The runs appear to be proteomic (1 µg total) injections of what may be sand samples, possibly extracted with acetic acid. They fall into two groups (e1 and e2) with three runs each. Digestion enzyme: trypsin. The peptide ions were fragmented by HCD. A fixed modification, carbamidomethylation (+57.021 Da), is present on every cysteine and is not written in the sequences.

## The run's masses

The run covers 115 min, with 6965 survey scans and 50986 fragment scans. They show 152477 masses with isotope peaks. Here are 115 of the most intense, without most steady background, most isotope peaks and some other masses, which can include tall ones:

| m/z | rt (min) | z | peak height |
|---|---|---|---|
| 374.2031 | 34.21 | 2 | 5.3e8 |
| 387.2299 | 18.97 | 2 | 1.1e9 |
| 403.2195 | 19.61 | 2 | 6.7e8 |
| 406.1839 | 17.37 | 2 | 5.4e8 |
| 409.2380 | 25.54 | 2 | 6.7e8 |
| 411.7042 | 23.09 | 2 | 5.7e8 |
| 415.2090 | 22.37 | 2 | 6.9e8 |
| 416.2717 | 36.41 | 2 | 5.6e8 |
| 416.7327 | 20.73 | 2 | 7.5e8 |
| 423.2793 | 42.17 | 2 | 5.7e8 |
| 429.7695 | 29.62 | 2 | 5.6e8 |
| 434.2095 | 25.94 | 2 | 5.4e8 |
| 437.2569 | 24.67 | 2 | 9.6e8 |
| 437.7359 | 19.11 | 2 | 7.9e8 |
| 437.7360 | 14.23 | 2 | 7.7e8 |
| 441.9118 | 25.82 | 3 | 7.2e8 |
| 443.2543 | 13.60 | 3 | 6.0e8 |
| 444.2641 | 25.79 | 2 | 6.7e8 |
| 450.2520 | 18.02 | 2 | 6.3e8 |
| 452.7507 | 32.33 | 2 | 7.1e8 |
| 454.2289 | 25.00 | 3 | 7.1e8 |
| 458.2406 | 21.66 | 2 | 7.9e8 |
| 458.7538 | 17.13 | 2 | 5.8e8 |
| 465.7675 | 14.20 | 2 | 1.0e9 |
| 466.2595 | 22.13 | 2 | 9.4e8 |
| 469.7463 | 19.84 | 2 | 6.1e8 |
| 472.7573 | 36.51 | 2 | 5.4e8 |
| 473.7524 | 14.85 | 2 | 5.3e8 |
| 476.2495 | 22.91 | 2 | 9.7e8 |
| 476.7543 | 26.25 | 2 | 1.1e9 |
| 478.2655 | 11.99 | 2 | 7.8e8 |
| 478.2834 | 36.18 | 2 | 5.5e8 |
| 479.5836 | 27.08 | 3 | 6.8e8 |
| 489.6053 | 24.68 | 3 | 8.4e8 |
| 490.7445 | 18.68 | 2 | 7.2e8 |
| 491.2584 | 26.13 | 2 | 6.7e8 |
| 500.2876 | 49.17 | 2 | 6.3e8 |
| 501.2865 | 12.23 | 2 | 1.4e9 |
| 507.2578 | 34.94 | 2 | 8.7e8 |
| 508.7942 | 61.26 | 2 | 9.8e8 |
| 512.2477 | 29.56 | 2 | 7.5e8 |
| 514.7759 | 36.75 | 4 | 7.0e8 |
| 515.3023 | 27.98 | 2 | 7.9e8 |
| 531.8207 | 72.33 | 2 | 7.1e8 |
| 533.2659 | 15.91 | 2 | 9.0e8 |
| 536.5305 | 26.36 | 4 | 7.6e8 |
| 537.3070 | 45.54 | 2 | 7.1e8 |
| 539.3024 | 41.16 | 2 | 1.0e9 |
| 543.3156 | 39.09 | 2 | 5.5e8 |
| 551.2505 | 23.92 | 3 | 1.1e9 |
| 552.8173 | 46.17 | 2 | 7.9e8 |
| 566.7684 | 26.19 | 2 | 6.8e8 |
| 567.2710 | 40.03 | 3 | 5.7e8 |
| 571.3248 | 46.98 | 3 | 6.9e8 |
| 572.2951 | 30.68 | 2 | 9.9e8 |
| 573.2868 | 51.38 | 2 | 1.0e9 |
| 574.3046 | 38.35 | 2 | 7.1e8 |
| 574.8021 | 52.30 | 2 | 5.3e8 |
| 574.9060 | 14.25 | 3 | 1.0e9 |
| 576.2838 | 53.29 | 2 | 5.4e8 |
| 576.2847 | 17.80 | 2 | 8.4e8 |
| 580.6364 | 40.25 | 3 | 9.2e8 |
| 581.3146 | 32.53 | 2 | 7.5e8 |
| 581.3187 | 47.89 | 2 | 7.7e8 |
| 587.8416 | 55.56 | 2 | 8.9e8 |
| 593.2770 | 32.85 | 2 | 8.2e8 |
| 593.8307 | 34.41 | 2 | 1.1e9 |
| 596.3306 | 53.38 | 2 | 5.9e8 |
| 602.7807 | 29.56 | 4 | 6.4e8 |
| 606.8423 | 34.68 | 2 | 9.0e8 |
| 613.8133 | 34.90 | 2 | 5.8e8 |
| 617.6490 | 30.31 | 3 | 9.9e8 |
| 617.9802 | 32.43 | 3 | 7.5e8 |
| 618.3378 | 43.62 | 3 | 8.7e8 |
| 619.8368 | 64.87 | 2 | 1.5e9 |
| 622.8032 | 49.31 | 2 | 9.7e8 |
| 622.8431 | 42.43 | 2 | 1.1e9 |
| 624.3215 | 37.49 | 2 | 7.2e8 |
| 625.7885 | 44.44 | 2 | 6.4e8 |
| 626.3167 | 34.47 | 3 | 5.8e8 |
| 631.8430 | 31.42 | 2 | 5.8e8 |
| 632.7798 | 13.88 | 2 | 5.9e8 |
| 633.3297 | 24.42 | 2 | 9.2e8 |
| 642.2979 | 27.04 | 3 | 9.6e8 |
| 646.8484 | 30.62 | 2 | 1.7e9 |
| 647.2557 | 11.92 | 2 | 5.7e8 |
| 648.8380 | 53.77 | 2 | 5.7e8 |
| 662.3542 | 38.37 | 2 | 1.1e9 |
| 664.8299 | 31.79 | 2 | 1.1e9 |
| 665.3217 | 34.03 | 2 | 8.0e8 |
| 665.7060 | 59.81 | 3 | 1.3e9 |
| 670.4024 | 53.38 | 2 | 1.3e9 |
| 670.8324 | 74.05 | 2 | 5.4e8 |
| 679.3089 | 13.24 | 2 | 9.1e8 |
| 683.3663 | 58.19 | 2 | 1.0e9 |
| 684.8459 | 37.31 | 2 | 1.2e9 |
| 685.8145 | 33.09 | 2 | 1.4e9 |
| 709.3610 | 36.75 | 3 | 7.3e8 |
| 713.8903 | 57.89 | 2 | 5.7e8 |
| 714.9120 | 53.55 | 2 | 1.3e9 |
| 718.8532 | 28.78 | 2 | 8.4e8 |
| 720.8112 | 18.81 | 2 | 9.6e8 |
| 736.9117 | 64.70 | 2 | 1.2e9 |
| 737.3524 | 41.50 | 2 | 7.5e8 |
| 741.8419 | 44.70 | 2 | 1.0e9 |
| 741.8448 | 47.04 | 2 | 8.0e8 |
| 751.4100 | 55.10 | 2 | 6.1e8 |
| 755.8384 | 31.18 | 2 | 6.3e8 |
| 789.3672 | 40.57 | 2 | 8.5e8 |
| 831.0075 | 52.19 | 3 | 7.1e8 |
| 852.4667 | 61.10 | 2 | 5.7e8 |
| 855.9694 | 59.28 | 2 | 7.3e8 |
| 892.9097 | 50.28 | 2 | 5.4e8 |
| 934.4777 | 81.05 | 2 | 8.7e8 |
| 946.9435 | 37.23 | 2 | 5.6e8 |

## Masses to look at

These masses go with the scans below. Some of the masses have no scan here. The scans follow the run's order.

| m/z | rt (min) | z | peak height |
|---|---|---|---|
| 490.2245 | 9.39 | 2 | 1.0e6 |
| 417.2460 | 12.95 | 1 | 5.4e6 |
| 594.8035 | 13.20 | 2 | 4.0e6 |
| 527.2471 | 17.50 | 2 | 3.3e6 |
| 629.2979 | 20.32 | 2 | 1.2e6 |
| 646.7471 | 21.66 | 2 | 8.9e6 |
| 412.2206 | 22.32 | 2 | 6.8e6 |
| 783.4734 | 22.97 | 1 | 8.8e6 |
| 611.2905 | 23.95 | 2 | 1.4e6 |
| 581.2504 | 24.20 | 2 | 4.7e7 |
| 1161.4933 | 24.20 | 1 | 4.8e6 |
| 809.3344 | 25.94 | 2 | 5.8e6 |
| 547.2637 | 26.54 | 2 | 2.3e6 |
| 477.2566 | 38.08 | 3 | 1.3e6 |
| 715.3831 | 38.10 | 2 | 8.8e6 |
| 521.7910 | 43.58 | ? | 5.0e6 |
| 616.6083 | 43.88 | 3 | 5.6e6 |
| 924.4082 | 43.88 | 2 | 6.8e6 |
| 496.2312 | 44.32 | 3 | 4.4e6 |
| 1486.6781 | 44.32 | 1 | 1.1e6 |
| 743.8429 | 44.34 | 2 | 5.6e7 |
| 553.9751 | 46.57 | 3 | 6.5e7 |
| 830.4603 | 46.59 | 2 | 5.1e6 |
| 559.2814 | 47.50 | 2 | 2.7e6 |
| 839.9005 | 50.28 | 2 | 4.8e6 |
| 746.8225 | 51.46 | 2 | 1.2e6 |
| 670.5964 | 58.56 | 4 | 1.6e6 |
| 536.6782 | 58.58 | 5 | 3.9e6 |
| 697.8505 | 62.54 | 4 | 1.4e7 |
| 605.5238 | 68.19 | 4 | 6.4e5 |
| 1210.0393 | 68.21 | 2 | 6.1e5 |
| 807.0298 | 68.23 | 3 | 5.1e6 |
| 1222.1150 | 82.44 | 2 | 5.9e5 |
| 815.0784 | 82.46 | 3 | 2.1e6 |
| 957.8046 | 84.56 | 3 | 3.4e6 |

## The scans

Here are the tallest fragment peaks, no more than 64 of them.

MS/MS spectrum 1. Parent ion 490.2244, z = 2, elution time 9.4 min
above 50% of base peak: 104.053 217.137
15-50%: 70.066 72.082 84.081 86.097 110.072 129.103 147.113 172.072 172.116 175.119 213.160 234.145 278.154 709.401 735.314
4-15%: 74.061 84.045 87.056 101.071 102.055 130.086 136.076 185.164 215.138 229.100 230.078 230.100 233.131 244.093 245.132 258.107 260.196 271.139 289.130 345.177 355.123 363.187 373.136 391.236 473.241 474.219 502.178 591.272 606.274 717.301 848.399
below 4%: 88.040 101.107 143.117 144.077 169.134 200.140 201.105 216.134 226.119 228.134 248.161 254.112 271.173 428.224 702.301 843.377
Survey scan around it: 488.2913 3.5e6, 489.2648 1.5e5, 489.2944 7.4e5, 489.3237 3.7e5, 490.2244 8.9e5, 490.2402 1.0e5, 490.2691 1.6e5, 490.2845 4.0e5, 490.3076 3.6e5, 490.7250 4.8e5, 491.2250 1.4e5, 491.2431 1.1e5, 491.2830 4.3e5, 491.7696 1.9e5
Sequence: MIEDQESK
ID confidence: 99%
What each peak is: Imm-E-H2O at 84.045, Imm-K-NH3 at 84.081, Imm-L/I at 86.097, Imm-D at 88.040, Imm-Q at 101.071, Imm-K at 101.107, Imm-E at 102.055, Imm-M at 104.053, y1-H2O at 129.103, y1-NH3 at 130.086, y1 at 147.113, y2-H2O at 216.134, a2 at 217.137, y2 at 234.145, int(DQ) at 244.093, b2 at 245.132, int(QE) at 258.107, y3-H2O at 345.177, int(EDQ-H2O) at 355.123, y3 at 363.187, int(EDQ) at 373.136, y4-H2O at 473.241, y4-NH3 at 474.219, int(EDQE) at 502.178, y5 at 606.274, y6-H2O at 717.301, y6 at 735.314, y7 at 848.399

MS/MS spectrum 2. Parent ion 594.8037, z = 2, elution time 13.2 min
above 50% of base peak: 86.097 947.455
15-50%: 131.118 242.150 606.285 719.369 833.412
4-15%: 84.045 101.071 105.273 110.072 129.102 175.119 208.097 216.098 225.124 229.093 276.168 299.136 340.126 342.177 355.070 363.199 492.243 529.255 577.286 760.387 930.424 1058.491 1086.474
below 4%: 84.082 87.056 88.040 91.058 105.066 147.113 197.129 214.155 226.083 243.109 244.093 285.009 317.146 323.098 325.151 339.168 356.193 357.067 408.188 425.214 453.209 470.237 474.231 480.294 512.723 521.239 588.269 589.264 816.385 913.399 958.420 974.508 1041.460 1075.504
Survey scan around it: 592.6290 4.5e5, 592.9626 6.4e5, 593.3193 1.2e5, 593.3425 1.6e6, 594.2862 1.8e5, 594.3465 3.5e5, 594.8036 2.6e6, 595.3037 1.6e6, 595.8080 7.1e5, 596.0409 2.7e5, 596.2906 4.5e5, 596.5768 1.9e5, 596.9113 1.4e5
Sequence: LQNNLNESTR
ID confidence: 99%
What each peak is: Imm-E-H2O at 84.045, Imm-L/I at 86.097, Imm-N at 87.056, Imm-Q at 101.071, y1 at 175.119, a2 at 214.155, int(NE-CO) at 216.098, b2-NH3 at 225.124, int(NE-H2O) at 226.083, int(NN) at 229.093, b2 at 242.150, int(QN) at 243.109, int(NE) at 244.093, y2 at 276.168, b3-NH3 at 339.168, int(NNL) at 342.177, b3 at 356.193, y3 at 363.199, b4-NH3 at 453.209, b4 at 470.237, y8^2 at 474.231, y4 at 492.243, y9-H2O^2 at 529.255, y5-H2O at 588.269, y5-NH3 at 589.264, y5 at 606.285, y6 at 719.369, y7-NH3 at 816.385, y7 at 833.412, y8-NH3 at 930.424, y8 at 947.455, y9-NH3 at 1058.491

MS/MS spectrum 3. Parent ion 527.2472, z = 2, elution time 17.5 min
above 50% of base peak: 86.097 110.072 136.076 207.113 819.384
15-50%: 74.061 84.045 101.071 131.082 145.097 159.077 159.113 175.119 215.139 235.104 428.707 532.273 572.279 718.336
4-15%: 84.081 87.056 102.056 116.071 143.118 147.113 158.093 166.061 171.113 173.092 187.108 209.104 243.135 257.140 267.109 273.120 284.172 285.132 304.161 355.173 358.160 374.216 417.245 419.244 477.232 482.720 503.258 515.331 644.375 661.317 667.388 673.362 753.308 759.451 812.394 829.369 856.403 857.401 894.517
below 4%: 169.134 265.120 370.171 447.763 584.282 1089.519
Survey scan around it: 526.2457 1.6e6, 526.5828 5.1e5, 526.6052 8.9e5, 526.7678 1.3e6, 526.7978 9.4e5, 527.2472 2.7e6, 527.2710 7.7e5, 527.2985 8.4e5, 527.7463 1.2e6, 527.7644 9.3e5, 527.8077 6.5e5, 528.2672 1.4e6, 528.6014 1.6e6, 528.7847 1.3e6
Sequence: AYTGEDIER
ID confidence: 99%
What each peak is: Imm-T at 74.061, Imm-E-H2O at 84.045, Imm-L/I at 86.097, Imm-E at 102.056, int(TG-CO) at 131.082, Imm-Y at 136.076, y1-NH3 at 158.093, int(TG) at 159.077, y1 at 175.119, a2 at 207.113, int(IE-CO) at 215.139, b2 at 235.104, int(IE) at 243.135, int(YT) at 265.120, y2 at 304.161, int(EDI) at 358.160, y3 at 417.245, y8-H2O^2 at 482.720, y4 at 532.273, y5 at 661.317, y6 at 718.336, y7 at 819.384

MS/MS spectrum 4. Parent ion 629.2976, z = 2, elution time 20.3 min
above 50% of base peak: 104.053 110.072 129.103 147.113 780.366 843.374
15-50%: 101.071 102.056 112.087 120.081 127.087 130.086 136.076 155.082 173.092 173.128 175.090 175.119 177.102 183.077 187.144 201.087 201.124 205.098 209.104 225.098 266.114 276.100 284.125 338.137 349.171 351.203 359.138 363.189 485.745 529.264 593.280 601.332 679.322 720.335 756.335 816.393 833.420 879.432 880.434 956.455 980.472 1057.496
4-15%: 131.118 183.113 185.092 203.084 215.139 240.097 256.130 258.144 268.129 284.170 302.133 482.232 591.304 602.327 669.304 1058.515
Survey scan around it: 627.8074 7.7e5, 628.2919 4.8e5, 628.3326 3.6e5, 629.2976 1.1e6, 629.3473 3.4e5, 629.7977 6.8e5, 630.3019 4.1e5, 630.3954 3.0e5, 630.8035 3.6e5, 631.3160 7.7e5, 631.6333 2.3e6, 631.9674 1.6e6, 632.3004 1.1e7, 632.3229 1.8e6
Sequence: EATLSYTESEK
ID confidence: 99%
What each peak is: a1 at 102.056, y1-H2O at 129.103, y1-NH3 at 130.086, Imm-Y at 136.076, y1 at 147.113, a2 at 173.092, b2-H2O at 183.077, b2 at 201.087, y2-H2O at 258.144, b3-H2O at 284.125, b3 at 302.133, y3 at 363.189, y9^2 at 529.264, y5 at 593.280, y6 at 756.335, y7 at 843.374, y8 at 956.455, y9 at 1057.496

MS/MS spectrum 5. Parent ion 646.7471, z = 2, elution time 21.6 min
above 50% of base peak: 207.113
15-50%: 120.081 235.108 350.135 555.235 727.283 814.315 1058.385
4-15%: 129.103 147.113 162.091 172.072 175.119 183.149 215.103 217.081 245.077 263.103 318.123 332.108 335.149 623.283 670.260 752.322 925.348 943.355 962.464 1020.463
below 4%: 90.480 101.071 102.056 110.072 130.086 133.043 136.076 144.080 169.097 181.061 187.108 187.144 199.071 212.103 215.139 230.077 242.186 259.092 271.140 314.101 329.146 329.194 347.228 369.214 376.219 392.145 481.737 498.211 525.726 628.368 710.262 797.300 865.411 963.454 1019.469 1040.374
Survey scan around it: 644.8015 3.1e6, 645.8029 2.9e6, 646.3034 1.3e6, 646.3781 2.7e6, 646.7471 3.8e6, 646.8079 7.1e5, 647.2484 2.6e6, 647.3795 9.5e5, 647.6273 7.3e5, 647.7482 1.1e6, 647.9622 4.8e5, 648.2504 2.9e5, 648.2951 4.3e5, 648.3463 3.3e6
Sequence: SFDESGDGYCR
ID confidence: 99%
What each peak is: Imm-E at 102.056, Imm-F at 120.081, Imm-C(cam) at 133.043, Imm-Y at 136.076, y1 at 175.119, int(ES-H2O) at 199.071, a2 at 207.113, int(ES) at 217.081, int(GDG) at 230.077, b2 at 235.108, int(DE) at 245.077, int(FD) at 263.103, int(DES-H2O) at 314.101, y2-NH3 at 318.123, int(DES) at 332.108, y2 at 335.149, b3 at 350.135, int(FDE) at 392.145, y3 at 498.211, y4 at 555.235, y5 at 670.260, y6-NH3 at 710.262, y6 at 727.283, y7 at 814.315, y8-H2O at 925.348, y8 at 943.355, y9-H2O at 1040.374, y9 at 1058.385

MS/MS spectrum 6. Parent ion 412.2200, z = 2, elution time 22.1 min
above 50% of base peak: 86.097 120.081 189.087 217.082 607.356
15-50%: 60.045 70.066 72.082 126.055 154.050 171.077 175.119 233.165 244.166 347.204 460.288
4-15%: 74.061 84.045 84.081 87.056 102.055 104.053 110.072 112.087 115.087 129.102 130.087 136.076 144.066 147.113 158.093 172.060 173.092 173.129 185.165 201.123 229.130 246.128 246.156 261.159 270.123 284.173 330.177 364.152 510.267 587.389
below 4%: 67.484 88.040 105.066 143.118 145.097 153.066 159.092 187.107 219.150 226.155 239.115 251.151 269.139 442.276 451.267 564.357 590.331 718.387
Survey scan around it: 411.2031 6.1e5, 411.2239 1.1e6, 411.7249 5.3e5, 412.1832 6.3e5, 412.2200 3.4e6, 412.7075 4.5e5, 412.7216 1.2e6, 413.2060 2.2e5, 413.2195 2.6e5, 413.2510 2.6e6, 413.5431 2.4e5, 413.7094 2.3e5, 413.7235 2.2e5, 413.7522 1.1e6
Sequence: SEFLTAR
ID confidence: 99%
What each peak is: a1 at 60.045, Imm-T at 74.061, Imm-E-H2O at 84.045, Imm-L/I at 86.097, Imm-E at 102.055, Imm-R-NH3 at 112.087, Imm-F at 120.081, int(TA-CO) at 145.097, y1-NH3 at 158.093, int(TA) at 173.092, y1 at 175.119, a2 at 189.087, b2 at 217.082, y2-NH3 at 229.130, int(FL-CO) at 233.165, y2 at 246.156, int(FL) at 261.159, y3-NH3 at 330.177, y3 at 347.204, b3 at 364.152, y4-H2O at 442.276, y4 at 460.288, y5-NH3 at 590.331, y5 at 607.356, y6-H2O at 718.387

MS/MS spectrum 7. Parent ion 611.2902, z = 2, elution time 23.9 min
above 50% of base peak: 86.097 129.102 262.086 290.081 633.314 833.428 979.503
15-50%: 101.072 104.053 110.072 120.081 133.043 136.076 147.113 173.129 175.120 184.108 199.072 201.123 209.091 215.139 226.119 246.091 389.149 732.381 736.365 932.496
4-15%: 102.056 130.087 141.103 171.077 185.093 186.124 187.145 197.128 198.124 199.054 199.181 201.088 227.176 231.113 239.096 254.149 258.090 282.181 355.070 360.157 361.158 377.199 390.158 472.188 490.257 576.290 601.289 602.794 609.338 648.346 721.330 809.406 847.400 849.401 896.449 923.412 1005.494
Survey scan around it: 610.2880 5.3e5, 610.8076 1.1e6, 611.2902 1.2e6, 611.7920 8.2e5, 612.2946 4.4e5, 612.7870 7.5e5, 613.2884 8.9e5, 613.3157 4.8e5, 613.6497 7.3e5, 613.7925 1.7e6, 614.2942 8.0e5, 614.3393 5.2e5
Sequence: CEVTVGAQMAR
ID confidence: 99%
What each peak is: Imm-Q at 101.072, Imm-E at 102.056, Imm-M at 104.053, a1 at 133.043, y1 at 175.120, a2 at 262.086, b2 at 290.081, a3 at 361.158, y3 at 377.199, b3 at 389.149, b4-H2O at 472.188, y5 at 576.290, y6 at 633.314, y7 at 732.381, y8 at 833.428, y9 at 932.496

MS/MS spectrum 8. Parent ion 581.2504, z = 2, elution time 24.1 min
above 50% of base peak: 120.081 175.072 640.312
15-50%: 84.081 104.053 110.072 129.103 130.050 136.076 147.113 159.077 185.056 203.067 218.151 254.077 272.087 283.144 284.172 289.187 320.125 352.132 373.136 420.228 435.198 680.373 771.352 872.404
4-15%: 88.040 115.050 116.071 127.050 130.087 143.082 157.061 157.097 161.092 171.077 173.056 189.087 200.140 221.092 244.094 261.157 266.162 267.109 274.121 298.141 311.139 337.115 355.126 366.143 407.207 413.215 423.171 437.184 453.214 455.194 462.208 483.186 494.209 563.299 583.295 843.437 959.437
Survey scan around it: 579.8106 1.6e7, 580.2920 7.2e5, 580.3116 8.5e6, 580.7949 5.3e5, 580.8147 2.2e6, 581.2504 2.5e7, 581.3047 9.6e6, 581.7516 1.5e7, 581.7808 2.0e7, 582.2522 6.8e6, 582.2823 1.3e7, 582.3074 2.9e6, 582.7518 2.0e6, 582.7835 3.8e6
Sequence: DSSTMGYMAAK
ID confidence: 99%
What each peak is: Imm-K-NH3 at 84.081, a1 at 88.040, Imm-M at 104.053, y1-H2O at 129.103, y1-NH3 at 130.087, Imm-Y at 136.076, int(AA) at 143.082, y1 at 147.113, int(ST-CO) at 161.092, int(ST-H2O) at 171.077, a2 at 175.072, b2-H2O at 185.056, int(ST) at 189.087, y2-H2O at 200.140, b2 at 203.067, y2 at 218.151, int(GY) at 221.092, b3-H2O at 272.087, int(MAA) at 274.121, y3 at 289.187, int(MGY) at 352.132, b4-H2O at 373.136, y4 at 420.228, int(GYMA) at 423.171, int(YMAA) at 437.184, y5 at 583.295, y6 at 640.312, y7 at 771.352, y8 at 872.404, y9 at 959.437
Probably mixed in: GDFYVPAEHK [z=2] - b2 at 173.056, y2 at 284.172, b3 at 320.125, y3 at 413.215, b4 at 483.186, y6 at 680.373, y7 at 843.437

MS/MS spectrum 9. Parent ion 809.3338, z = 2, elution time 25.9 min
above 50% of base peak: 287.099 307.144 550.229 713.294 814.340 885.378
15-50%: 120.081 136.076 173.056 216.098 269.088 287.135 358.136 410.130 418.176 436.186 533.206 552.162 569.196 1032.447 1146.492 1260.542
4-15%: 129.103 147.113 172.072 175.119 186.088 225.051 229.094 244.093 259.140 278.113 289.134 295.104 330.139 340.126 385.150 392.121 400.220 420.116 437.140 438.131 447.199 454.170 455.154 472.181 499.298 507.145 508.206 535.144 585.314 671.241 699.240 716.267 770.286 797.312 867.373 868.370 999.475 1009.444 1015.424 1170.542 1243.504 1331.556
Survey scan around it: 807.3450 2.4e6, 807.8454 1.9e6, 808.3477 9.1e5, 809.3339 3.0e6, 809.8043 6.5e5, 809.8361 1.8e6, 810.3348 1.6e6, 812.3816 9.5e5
Sequence: DGNANNFATYNECK
ID confidence: 99%
What each peak is: Imm-F at 120.081, y1-H2O at 129.103, Imm-Y at 136.076, y1 at 147.113, int(GN) at 172.072, b2 at 173.056, int(NA) at 186.088, int(NE-CO) at 216.098, int(NN) at 229.094, int(NE) at 244.093, b3-H2O at 269.088, int(YN) at 278.113, b3 at 287.099, y2-H2O at 289.134, y2 at 307.144, a4 at 330.139, b4-H2O at 340.126, b4 at 358.136, y3-H2O at 418.176, y3 at 436.186, int(ANNF) at 447.199, b5-H2O at 454.170, b5-NH3 at 455.154, b5 at 472.181, int(TYNE) at 508.206, y4-NH3 at 533.206, y4 at 550.229, b6-NH3 at 569.196, y5 at 713.294, b7-NH3 at 716.267, y6-NH3 at 797.312, y6 at 814.340, y7-H2O at 867.373, y7 at 885.378, y8-NH3 at 1015.424, y8 at 1032.447, y9 at 1146.492, y10-NH3 at 1243.504, y10 at 1260.542

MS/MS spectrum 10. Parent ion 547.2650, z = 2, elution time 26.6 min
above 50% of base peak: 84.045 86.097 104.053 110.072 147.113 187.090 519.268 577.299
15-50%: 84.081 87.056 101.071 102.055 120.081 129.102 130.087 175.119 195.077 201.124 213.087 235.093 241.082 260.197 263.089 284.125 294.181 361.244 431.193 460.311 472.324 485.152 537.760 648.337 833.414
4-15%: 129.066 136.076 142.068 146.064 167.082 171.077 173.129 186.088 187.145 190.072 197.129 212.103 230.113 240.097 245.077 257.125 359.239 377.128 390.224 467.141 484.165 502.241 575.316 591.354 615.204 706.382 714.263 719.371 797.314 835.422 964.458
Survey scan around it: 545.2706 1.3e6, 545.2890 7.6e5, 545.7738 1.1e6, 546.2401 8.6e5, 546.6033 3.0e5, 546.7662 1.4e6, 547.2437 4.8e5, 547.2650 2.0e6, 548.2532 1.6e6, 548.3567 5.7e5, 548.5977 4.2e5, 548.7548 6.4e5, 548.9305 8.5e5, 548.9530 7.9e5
Sequence: QEEDMVTLK selected as M+1
ID confidence: 90%
What each peak is: Imm-E-H2O at 84.045, Imm-K-NH3 at 84.081, Imm-L/I at 86.097, a1 at 101.071, Imm-E at 102.055, Imm-M at 104.053, y1-H2O at 129.102, y1-NH3 at 130.087, y1 at 147.113, a2 at 230.113, b2-H2O at 240.097, b2-NH3 at 241.082, y2 at 260.197, y3 at 361.244, y4 at 460.311, b4-H2O at 484.165, b4-NH3 at 485.152, precursor-H2O^2 at 537.760, y5 at 591.354, b5-H2O at 615.204, y6 at 706.382, y7 at 835.422, y8 at 964.458

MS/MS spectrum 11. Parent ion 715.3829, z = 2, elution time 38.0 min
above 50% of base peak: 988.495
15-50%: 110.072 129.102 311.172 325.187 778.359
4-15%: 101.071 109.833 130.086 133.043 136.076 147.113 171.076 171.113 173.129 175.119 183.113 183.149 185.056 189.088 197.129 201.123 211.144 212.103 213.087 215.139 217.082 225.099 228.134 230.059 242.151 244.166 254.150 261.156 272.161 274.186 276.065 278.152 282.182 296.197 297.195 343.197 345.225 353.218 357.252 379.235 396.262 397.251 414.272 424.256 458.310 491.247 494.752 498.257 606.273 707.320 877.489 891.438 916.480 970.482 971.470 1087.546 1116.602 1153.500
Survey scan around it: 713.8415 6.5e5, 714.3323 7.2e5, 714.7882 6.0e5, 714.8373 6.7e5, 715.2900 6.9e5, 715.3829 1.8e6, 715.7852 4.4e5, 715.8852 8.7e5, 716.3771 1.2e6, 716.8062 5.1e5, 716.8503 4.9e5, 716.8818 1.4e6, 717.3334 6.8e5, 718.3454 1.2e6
Sequence: AGLTVPLATDTNEK
ID confidence: 99%
What each peak is: a2 at 101.071, y1-H2O at 129.102, y1-NH3 at 130.086, y1 at 147.113, int(GL) at 171.113, int(TV-CO) at 173.129, int(TV-H2O) at 183.113, int(PL-CO) at 183.149, int(TD-CO) at 189.088, int(VP) at 197.129, int(TV) at 201.123, int(PL) at 211.144, int(LT) at 215.139, int(TD) at 217.082, b3 at 242.151, int(GLT-H2O) at 254.150, int(GLT) at 272.161, int(PLA) at 282.182, b4-H2O at 325.187, b4 at 343.197, b5-H2O at 424.256, y4 at 491.247, y9^2 at 494.752, int(PLATD) at 498.257, y5 at 606.273, y6 at 707.320, y7 at 778.359, y8 at 891.438, y9-H2O at 970.482, y9-NH3 at 971.470, y9 at 988.495

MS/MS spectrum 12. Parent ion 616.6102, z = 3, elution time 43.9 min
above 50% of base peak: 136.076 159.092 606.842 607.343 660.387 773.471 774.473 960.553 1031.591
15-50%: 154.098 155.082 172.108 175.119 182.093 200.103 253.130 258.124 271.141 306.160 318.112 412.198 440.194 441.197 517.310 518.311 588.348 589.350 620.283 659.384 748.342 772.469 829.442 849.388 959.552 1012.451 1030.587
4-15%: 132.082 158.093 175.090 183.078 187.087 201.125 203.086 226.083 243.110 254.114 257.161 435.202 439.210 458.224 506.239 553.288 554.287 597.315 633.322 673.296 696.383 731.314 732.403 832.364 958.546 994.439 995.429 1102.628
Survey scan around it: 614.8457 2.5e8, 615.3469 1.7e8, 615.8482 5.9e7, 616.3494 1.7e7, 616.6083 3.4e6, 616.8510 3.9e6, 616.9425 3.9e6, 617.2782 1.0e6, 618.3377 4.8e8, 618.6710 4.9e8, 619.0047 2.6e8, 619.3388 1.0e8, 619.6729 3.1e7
Sequence: MADLNQYYTQNAEMR
ID confidence: 99%
What each peak is: Imm-Y at 136.076, y1-NH3 at 158.093, a2 at 175.090, y1 at 175.119, b2 at 203.086, y2 at 306.160, b3 at 318.112, y3 at 435.202, y4 at 506.239, y5 at 620.283, b6 at 673.296, y6-NH3 at 731.314, y6 at 748.342, y7-NH3 at 832.364, y7 at 849.388, y8-H2O at 994.439, y8-NH3 at 995.429, y8 at 1012.451

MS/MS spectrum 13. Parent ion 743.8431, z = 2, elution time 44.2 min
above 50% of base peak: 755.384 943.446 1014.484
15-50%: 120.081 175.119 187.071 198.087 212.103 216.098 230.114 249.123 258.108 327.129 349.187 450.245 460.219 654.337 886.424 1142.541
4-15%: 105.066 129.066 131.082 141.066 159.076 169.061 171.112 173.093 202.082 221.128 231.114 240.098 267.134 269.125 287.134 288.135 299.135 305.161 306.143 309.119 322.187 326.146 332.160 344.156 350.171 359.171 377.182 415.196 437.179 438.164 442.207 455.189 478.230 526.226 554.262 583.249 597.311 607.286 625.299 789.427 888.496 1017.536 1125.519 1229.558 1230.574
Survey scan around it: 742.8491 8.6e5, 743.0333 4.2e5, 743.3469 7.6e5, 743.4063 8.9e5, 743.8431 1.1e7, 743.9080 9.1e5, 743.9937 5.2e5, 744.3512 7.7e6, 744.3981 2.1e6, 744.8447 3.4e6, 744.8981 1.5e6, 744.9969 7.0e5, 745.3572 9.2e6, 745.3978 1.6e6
Sequence: EGASQAGMTGFGAFR
ID confidence: 99%
What each peak is: Imm-F at 120.081, int(GA) at 129.066, a2 at 159.076, b2-H2O at 169.061, y1 at 175.119, b2 at 187.071, int(SQ-H2O) at 198.087, int(SQ) at 216.098, a3 at 230.114, b3-H2O at 240.098, b3 at 258.108, int(ASQ-H2O) at 269.125, int(ASQ) at 287.134, int(TGF-H2O) at 288.135, y2-NH3 at 305.161, int(TGF) at 306.143, y2 at 322.187, b4-H2O at 327.129, int(GASQ) at 344.156, y4 at 450.245, b5-H2O at 455.189, b6-H2O at 526.226, b7-H2O at 583.249, y5 at 597.311, y6 at 654.337, y7 at 755.384, y8 at 886.424, y9 at 943.446, y10 at 1014.484, y11-NH3 at 1125.519, y11 at 1142.541

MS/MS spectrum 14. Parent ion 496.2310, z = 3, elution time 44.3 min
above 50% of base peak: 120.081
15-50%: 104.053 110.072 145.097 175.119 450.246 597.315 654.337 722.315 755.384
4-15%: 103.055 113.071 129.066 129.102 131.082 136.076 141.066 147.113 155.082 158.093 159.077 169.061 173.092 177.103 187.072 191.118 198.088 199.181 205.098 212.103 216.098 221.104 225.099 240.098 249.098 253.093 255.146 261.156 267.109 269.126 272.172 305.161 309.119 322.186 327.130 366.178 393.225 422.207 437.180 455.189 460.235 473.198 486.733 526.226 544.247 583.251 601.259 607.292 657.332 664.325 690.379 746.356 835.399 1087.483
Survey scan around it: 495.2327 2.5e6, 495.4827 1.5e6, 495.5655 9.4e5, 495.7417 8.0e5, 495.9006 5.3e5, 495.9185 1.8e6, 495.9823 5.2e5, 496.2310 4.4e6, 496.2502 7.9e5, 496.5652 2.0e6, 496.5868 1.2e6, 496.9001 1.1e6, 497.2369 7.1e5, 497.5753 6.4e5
The same neutral mass as scan 13, in a different charge state and at about the same time. The peaks in common include that scan's b2, y1, y2, y4, y5, y6 and y7.
Sequence: EGASQAGMTGFGAFR
ID confidence: 99%
What each peak is: Imm-M at 104.053, Imm-F at 120.081, int(GA) at 129.066, y1-NH3 at 158.093, a2 at 159.077, b2-H2O at 169.061, y1 at 175.119, int(GF-CO) at 177.103, b2 at 187.072, int(SQ-H2O) at 198.088, int(GF) at 205.098, int(SQ) at 216.098, b3-H2O at 240.098, y2-NH3 at 305.161, y2 at 322.186, b4-H2O at 327.130, y3 at 393.225, y4 at 450.246, b5-H2O at 455.189, b5 at 473.198, b6-H2O at 526.226, b7-H2O at 583.251, y5 at 597.315, b7 at 601.259, y6 at 654.337, y7 at 755.384

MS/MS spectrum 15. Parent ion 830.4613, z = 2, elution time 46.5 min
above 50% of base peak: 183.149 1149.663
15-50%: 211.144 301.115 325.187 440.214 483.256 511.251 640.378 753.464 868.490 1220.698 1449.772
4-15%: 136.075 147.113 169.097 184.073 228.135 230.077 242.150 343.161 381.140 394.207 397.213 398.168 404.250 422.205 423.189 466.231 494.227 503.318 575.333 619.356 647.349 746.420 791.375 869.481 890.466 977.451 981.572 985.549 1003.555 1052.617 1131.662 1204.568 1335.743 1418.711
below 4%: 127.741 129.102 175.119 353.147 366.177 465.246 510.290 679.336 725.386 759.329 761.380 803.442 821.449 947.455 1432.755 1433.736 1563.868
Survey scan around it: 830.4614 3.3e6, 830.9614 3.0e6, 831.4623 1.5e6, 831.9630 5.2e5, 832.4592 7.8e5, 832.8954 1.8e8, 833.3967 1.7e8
Sequence: PINDAPAIDLHVGSIK
ID confidence: 99%
What each peak is: y1-H2O at 129.102, y1 at 147.113, int(AP) at 169.097, a2 at 183.149, b2 at 211.144, int(IN) at 228.135, int(ND) at 230.077, int(NDA) at 301.115, b3 at 325.187, int(IND) at 343.161, int(DLH) at 366.177, int(NDAP) at 398.168, y4 at 404.250, b4-H2O at 422.205, b4-NH3 at 423.189, b4 at 440.214, int(DLHV) at 465.246, a5 at 483.256, b5-NH3 at 494.227, y5 at 503.318, int(PAIDL) at 510.290, b5 at 511.251, y11^2 at 575.333, y6 at 640.378, int(PAIDLH) at 647.349, b7 at 679.336, y14^2 at 725.386, y7 at 753.464, precursor-H2O^2 at 821.449, y8 at 868.490, y9 at 981.572, y10 at 1052.617, y11-H2O at 1131.662, y11 at 1149.663, y12 at 1220.698, y14-NH3 at 1432.755, y14 at 1449.772

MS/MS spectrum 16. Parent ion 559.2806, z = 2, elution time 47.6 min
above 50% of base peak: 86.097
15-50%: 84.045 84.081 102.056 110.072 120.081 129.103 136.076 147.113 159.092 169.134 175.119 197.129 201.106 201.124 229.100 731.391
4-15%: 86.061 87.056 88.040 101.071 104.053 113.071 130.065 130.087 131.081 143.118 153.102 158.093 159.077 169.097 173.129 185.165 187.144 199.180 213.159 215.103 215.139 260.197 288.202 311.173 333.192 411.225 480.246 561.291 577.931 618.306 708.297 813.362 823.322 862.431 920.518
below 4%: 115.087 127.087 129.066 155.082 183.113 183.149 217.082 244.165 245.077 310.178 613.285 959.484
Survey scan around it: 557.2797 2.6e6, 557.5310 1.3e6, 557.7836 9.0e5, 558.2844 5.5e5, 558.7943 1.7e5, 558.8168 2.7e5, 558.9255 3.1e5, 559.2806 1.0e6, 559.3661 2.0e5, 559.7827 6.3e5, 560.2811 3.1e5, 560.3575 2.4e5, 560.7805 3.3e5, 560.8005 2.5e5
Sequence: GTPMIGPMWK
ID confidence: 99%
What each peak is: Imm-K-NH3 at 84.081, Imm-L/I at 86.097, Imm-M at 104.053, y1-H2O at 129.103, y1-NH3 at 130.087, a2 at 131.081, y1 at 147.113, b2 at 159.077, Imm-W at 159.092, y2 at 333.192, y8^2 at 480.246, y5 at 618.306, y6 at 731.391, y7 at 862.431, y8 at 959.484

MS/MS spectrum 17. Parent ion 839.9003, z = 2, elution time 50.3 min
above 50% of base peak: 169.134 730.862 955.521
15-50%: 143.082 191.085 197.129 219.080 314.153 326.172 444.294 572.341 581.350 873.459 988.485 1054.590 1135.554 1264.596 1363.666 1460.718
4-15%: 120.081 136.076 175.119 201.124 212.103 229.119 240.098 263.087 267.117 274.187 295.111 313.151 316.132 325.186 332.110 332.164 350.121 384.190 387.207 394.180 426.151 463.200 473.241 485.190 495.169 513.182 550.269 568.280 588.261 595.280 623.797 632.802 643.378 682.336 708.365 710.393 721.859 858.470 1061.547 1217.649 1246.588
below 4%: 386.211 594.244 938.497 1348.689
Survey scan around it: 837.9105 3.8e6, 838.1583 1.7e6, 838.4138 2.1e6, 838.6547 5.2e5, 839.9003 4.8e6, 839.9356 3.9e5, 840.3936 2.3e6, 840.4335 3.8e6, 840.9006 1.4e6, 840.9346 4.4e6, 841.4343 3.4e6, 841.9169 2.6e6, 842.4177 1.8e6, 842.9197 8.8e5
Sequence: EQSCISEINSIVGDK
ID confidence: 60%
What each peak is: b2-H2O at 240.098, y10 at 1061.547

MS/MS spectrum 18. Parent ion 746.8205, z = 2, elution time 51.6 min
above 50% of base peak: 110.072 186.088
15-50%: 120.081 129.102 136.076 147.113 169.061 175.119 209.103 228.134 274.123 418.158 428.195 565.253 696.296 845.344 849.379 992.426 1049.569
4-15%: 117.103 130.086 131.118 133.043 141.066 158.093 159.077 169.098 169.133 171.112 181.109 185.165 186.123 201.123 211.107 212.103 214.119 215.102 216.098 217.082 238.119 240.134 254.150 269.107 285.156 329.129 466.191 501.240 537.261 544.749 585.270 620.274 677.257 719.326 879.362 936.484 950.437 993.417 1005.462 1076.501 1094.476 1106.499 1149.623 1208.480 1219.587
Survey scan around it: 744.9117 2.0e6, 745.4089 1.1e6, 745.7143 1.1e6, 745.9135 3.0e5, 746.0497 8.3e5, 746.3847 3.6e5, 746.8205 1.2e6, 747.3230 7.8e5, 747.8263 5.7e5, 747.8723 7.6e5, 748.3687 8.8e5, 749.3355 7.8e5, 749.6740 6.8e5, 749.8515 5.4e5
Sequence: ANVDTFPACVHMM
ID confidence: 99%
What each peak is: Imm-H at 110.072, Imm-F at 120.081, Imm-C(cam) at 133.043, a2 at 158.093, b2-NH3 at 169.061, b2 at 186.088, b3 at 285.156, int(PAC) at 329.129, y3 at 418.158, int(PACV) at 428.195, b5 at 501.240, int(PACVH) at 565.253, y5 at 677.257, int(PACVHM) at 696.296, y7 at 845.344, y8 at 992.426, y10 at 1208.480

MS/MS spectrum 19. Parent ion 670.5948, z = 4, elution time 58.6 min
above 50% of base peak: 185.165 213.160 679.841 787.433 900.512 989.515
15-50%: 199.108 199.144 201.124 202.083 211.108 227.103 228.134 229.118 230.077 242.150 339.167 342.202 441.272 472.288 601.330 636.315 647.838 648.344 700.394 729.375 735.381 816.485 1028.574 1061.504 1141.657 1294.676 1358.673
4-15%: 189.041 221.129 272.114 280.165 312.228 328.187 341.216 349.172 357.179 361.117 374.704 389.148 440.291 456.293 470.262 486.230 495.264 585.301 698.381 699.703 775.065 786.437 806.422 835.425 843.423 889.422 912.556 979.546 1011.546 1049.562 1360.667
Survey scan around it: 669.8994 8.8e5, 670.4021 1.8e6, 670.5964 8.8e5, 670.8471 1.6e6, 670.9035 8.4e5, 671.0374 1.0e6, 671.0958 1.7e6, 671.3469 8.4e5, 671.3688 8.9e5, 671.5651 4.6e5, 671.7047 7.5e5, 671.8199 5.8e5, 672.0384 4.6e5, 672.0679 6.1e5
Sequence: EVQPETGIIHVVEQMPGHIVHSDK
ID confidence: 90%
What each peak is: a2 at 201.124, b2-H2O at 211.108, b2 at 229.118, b3-H2O at 339.167, y3 at 349.172, b3 at 357.179, y4 at 486.230, y9^2 at 495.264, y5 at 585.301, y6 at 698.381, y19^3 at 699.703, y21^3 at 775.065, y9 at 989.515
Probably mixed in: LVLDIVPTVATTHVTEM[Oxidation]R [z=3] - b2 at 213.160, b4 at 441.272, y7 at 889.422, y9 at 1061.504, y12 at 1358.673

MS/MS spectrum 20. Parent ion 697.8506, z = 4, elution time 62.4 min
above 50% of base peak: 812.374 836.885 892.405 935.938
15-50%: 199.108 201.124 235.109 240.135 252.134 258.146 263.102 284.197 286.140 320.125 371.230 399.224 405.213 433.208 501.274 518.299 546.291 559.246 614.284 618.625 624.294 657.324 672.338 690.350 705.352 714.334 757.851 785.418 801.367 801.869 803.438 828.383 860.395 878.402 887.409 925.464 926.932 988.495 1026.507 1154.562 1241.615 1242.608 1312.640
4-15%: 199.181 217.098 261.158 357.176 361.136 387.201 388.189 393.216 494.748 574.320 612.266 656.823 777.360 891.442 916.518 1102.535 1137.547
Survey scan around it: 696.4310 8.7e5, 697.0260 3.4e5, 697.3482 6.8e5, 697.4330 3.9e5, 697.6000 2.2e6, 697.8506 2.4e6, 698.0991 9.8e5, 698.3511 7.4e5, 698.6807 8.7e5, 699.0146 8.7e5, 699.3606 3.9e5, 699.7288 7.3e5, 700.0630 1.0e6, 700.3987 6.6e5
Sequence: none found

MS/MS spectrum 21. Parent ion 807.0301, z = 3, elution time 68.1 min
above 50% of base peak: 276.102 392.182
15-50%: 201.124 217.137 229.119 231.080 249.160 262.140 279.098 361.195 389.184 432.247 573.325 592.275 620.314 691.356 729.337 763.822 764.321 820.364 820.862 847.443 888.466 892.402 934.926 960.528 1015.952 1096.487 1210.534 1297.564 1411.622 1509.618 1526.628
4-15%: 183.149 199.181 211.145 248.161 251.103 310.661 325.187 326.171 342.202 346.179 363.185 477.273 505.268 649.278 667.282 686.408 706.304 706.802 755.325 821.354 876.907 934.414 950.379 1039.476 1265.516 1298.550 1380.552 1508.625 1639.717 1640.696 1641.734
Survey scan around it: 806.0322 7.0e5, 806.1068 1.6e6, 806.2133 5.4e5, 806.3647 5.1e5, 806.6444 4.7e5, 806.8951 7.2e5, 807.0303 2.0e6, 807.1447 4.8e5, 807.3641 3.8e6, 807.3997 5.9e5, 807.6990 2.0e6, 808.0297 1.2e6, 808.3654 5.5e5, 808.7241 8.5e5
Sequence: SGMIYDIIDNSNGFYHCAVDK
ID confidence: 99%
What each peak is: int(DI-CO) at 201.124, int(DI) at 229.119, int(YD-CO) at 251.103, y2 at 262.140, b3 at 276.102, int(YD) at 279.098, int(DII) at 342.202, b4 at 389.184, int(IYD) at 392.182, y4 at 432.247, int(IYDI) at 505.268, y5 at 592.275, y11^2 at 649.278, b6 at 667.282, y12^2 at 706.304, y12^2 M+1 at 706.802, y6 at 729.337, y13^2 at 763.822, y13^2 M+1 at 764.321, y14^2 at 820.364, y14^2 M+1 at 820.862, y15^2 at 876.907, y7 at 892.402, y16^2 at 934.414, y17^2 at 1015.952, y8 at 1039.476, y9 at 1096.487, y10 at 1210.534, y11 at 1297.564, y12 at 1411.622, y13-H2O at 1508.625, y13-NH3 at 1509.618, y13 at 1526.628, y14 at 1639.717

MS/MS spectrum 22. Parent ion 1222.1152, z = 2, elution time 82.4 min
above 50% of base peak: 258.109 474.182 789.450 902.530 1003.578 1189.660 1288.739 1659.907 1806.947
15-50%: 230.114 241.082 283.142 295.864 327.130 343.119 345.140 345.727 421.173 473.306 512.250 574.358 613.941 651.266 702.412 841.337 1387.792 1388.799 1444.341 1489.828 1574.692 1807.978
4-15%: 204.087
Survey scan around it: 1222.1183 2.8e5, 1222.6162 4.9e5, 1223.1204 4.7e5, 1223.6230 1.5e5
Sequence: DTQEYFGNTVVWTLSQTGGVLK
ID confidence: 99%
What each peak is: int(TQ) at 230.114, int(QE) at 258.109, b3-H2O at 327.130, b3 at 345.140, int(QEY) at 421.173, y5 at 473.306, b4 at 474.182, y6 at 574.358, y7 at 702.412, y8 at 789.450, b7 at 841.337, y9 at 902.530, y10 at 1003.578, y11 at 1189.660, y12 at 1288.739, y13 at 1387.792, y13 M+1 at 1388.799, y16 at 1659.907

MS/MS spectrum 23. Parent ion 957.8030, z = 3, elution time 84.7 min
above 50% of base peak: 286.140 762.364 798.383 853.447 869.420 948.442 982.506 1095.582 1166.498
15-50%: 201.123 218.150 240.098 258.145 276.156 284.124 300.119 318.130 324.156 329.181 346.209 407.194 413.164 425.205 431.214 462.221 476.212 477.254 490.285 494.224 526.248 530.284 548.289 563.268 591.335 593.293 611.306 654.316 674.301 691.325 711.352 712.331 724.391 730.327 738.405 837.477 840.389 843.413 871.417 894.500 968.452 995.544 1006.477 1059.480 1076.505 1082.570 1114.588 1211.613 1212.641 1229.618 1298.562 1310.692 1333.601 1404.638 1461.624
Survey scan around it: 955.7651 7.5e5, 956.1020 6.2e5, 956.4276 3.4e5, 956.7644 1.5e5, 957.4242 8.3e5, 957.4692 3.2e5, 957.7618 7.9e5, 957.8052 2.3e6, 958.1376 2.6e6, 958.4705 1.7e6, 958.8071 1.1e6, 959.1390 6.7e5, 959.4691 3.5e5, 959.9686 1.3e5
Sequence: DGILSDEIYCPPETSVLLASYAMQAK
ID confidence: 99%
What each peak is: y2-NH3 at 201.123, y2 at 218.150, a3 at 258.145, b3 at 286.140, int(ETS-H2O) at 300.119, int(ETS) at 318.130, int(PPE) at 324.156, y3-NH3 at 329.181, y3 at 346.209, int(PPET) at 425.205, y4 at 477.254, y5 at 548.289, int(PPETSV) at 611.306, y6 at 711.352, b7 at 730.327, y7 at 798.383, b8 at 843.413, y16^2 at 853.447, y8 at 869.420, y9 at 982.506, b9 at 1006.477, y10 at 1095.582, b10 at 1166.498
Probably mixed in: DPAEIQWGASGADYVVESTGVFTTIEK [z=3] - y2 at 276.156, b3 at 284.124, y4 at 490.285, b5 at 526.248, y5 at 591.335, y6 at 738.405, y7 at 837.477, b7 at 840.389, y8 at 894.500, b9 at 968.452, y9 at 995.544, y10 at 1082.570, y11 at 1211.613, b13 at 1298.562, y12 at 1310.692, b14 at 1461.624

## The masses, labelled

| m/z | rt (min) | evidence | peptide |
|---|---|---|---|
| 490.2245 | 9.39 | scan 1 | MIEDQESK |
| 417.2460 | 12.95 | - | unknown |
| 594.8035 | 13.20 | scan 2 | LQNNLNESTR |
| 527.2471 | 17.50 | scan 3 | AYTGEDIER |
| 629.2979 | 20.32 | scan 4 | EATLSYTESEK |
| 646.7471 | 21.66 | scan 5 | SFDESGDGYCR |
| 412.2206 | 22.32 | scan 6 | SEFLTAR |
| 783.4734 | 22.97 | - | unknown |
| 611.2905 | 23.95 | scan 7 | CEVTVGAQMAR |
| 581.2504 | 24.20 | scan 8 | DSSTMGYMAAK |
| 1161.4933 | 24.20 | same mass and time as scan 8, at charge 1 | DSSTMGYMAAK |
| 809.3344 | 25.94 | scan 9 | DGNANNFATYNECK |
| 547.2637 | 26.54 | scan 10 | QEEDMVTLK selected as M+1 |
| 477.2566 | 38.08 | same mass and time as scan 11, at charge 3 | AGLTVPLATDTNEK |
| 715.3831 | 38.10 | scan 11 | AGLTVPLATDTNEK |
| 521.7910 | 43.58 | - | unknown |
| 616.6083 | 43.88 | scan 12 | MADLNQYYTQNAEMR |
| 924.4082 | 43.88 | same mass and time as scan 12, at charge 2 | MADLNQYYTQNAEMR |
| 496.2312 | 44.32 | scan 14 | EGASQAGMTGFGAFR |
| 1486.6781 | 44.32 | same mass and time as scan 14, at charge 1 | EGASQAGMTGFGAFR |
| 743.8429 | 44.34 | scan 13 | EGASQAGMTGFGAFR |
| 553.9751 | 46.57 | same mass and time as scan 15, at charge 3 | PINDAPAIDLHVGSIK |
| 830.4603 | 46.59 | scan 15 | PINDAPAIDLHVGSIK |
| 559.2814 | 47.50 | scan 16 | GTPMIGPMWK |
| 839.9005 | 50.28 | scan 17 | EQSCISEINSIVGDK (uncertain) |
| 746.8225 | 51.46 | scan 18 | ANVDTFPACVHMM |
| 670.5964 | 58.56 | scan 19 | EVQPETGIIHVVEQMPGHIVHSDK |
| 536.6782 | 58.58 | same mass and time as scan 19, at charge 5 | EVQPETGIIHVVEQMPGHIVHSDK |
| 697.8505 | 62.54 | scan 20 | unknown |
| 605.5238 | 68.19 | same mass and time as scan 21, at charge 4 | SGMIYDIIDNSNGFYHCAVDK |
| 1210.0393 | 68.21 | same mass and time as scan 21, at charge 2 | SGMIYDIIDNSNGFYHCAVDK |
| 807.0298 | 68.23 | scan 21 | SGMIYDIIDNSNGFYHCAVDK |
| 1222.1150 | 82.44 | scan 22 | DTQEYFGNTVVWTLSQTGGVLK |
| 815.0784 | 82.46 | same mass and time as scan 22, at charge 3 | DTQEYFGNTVVWTLSQTGGVLK |
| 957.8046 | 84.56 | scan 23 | DGILSDEIYCPPETSVLLASYAMQAK |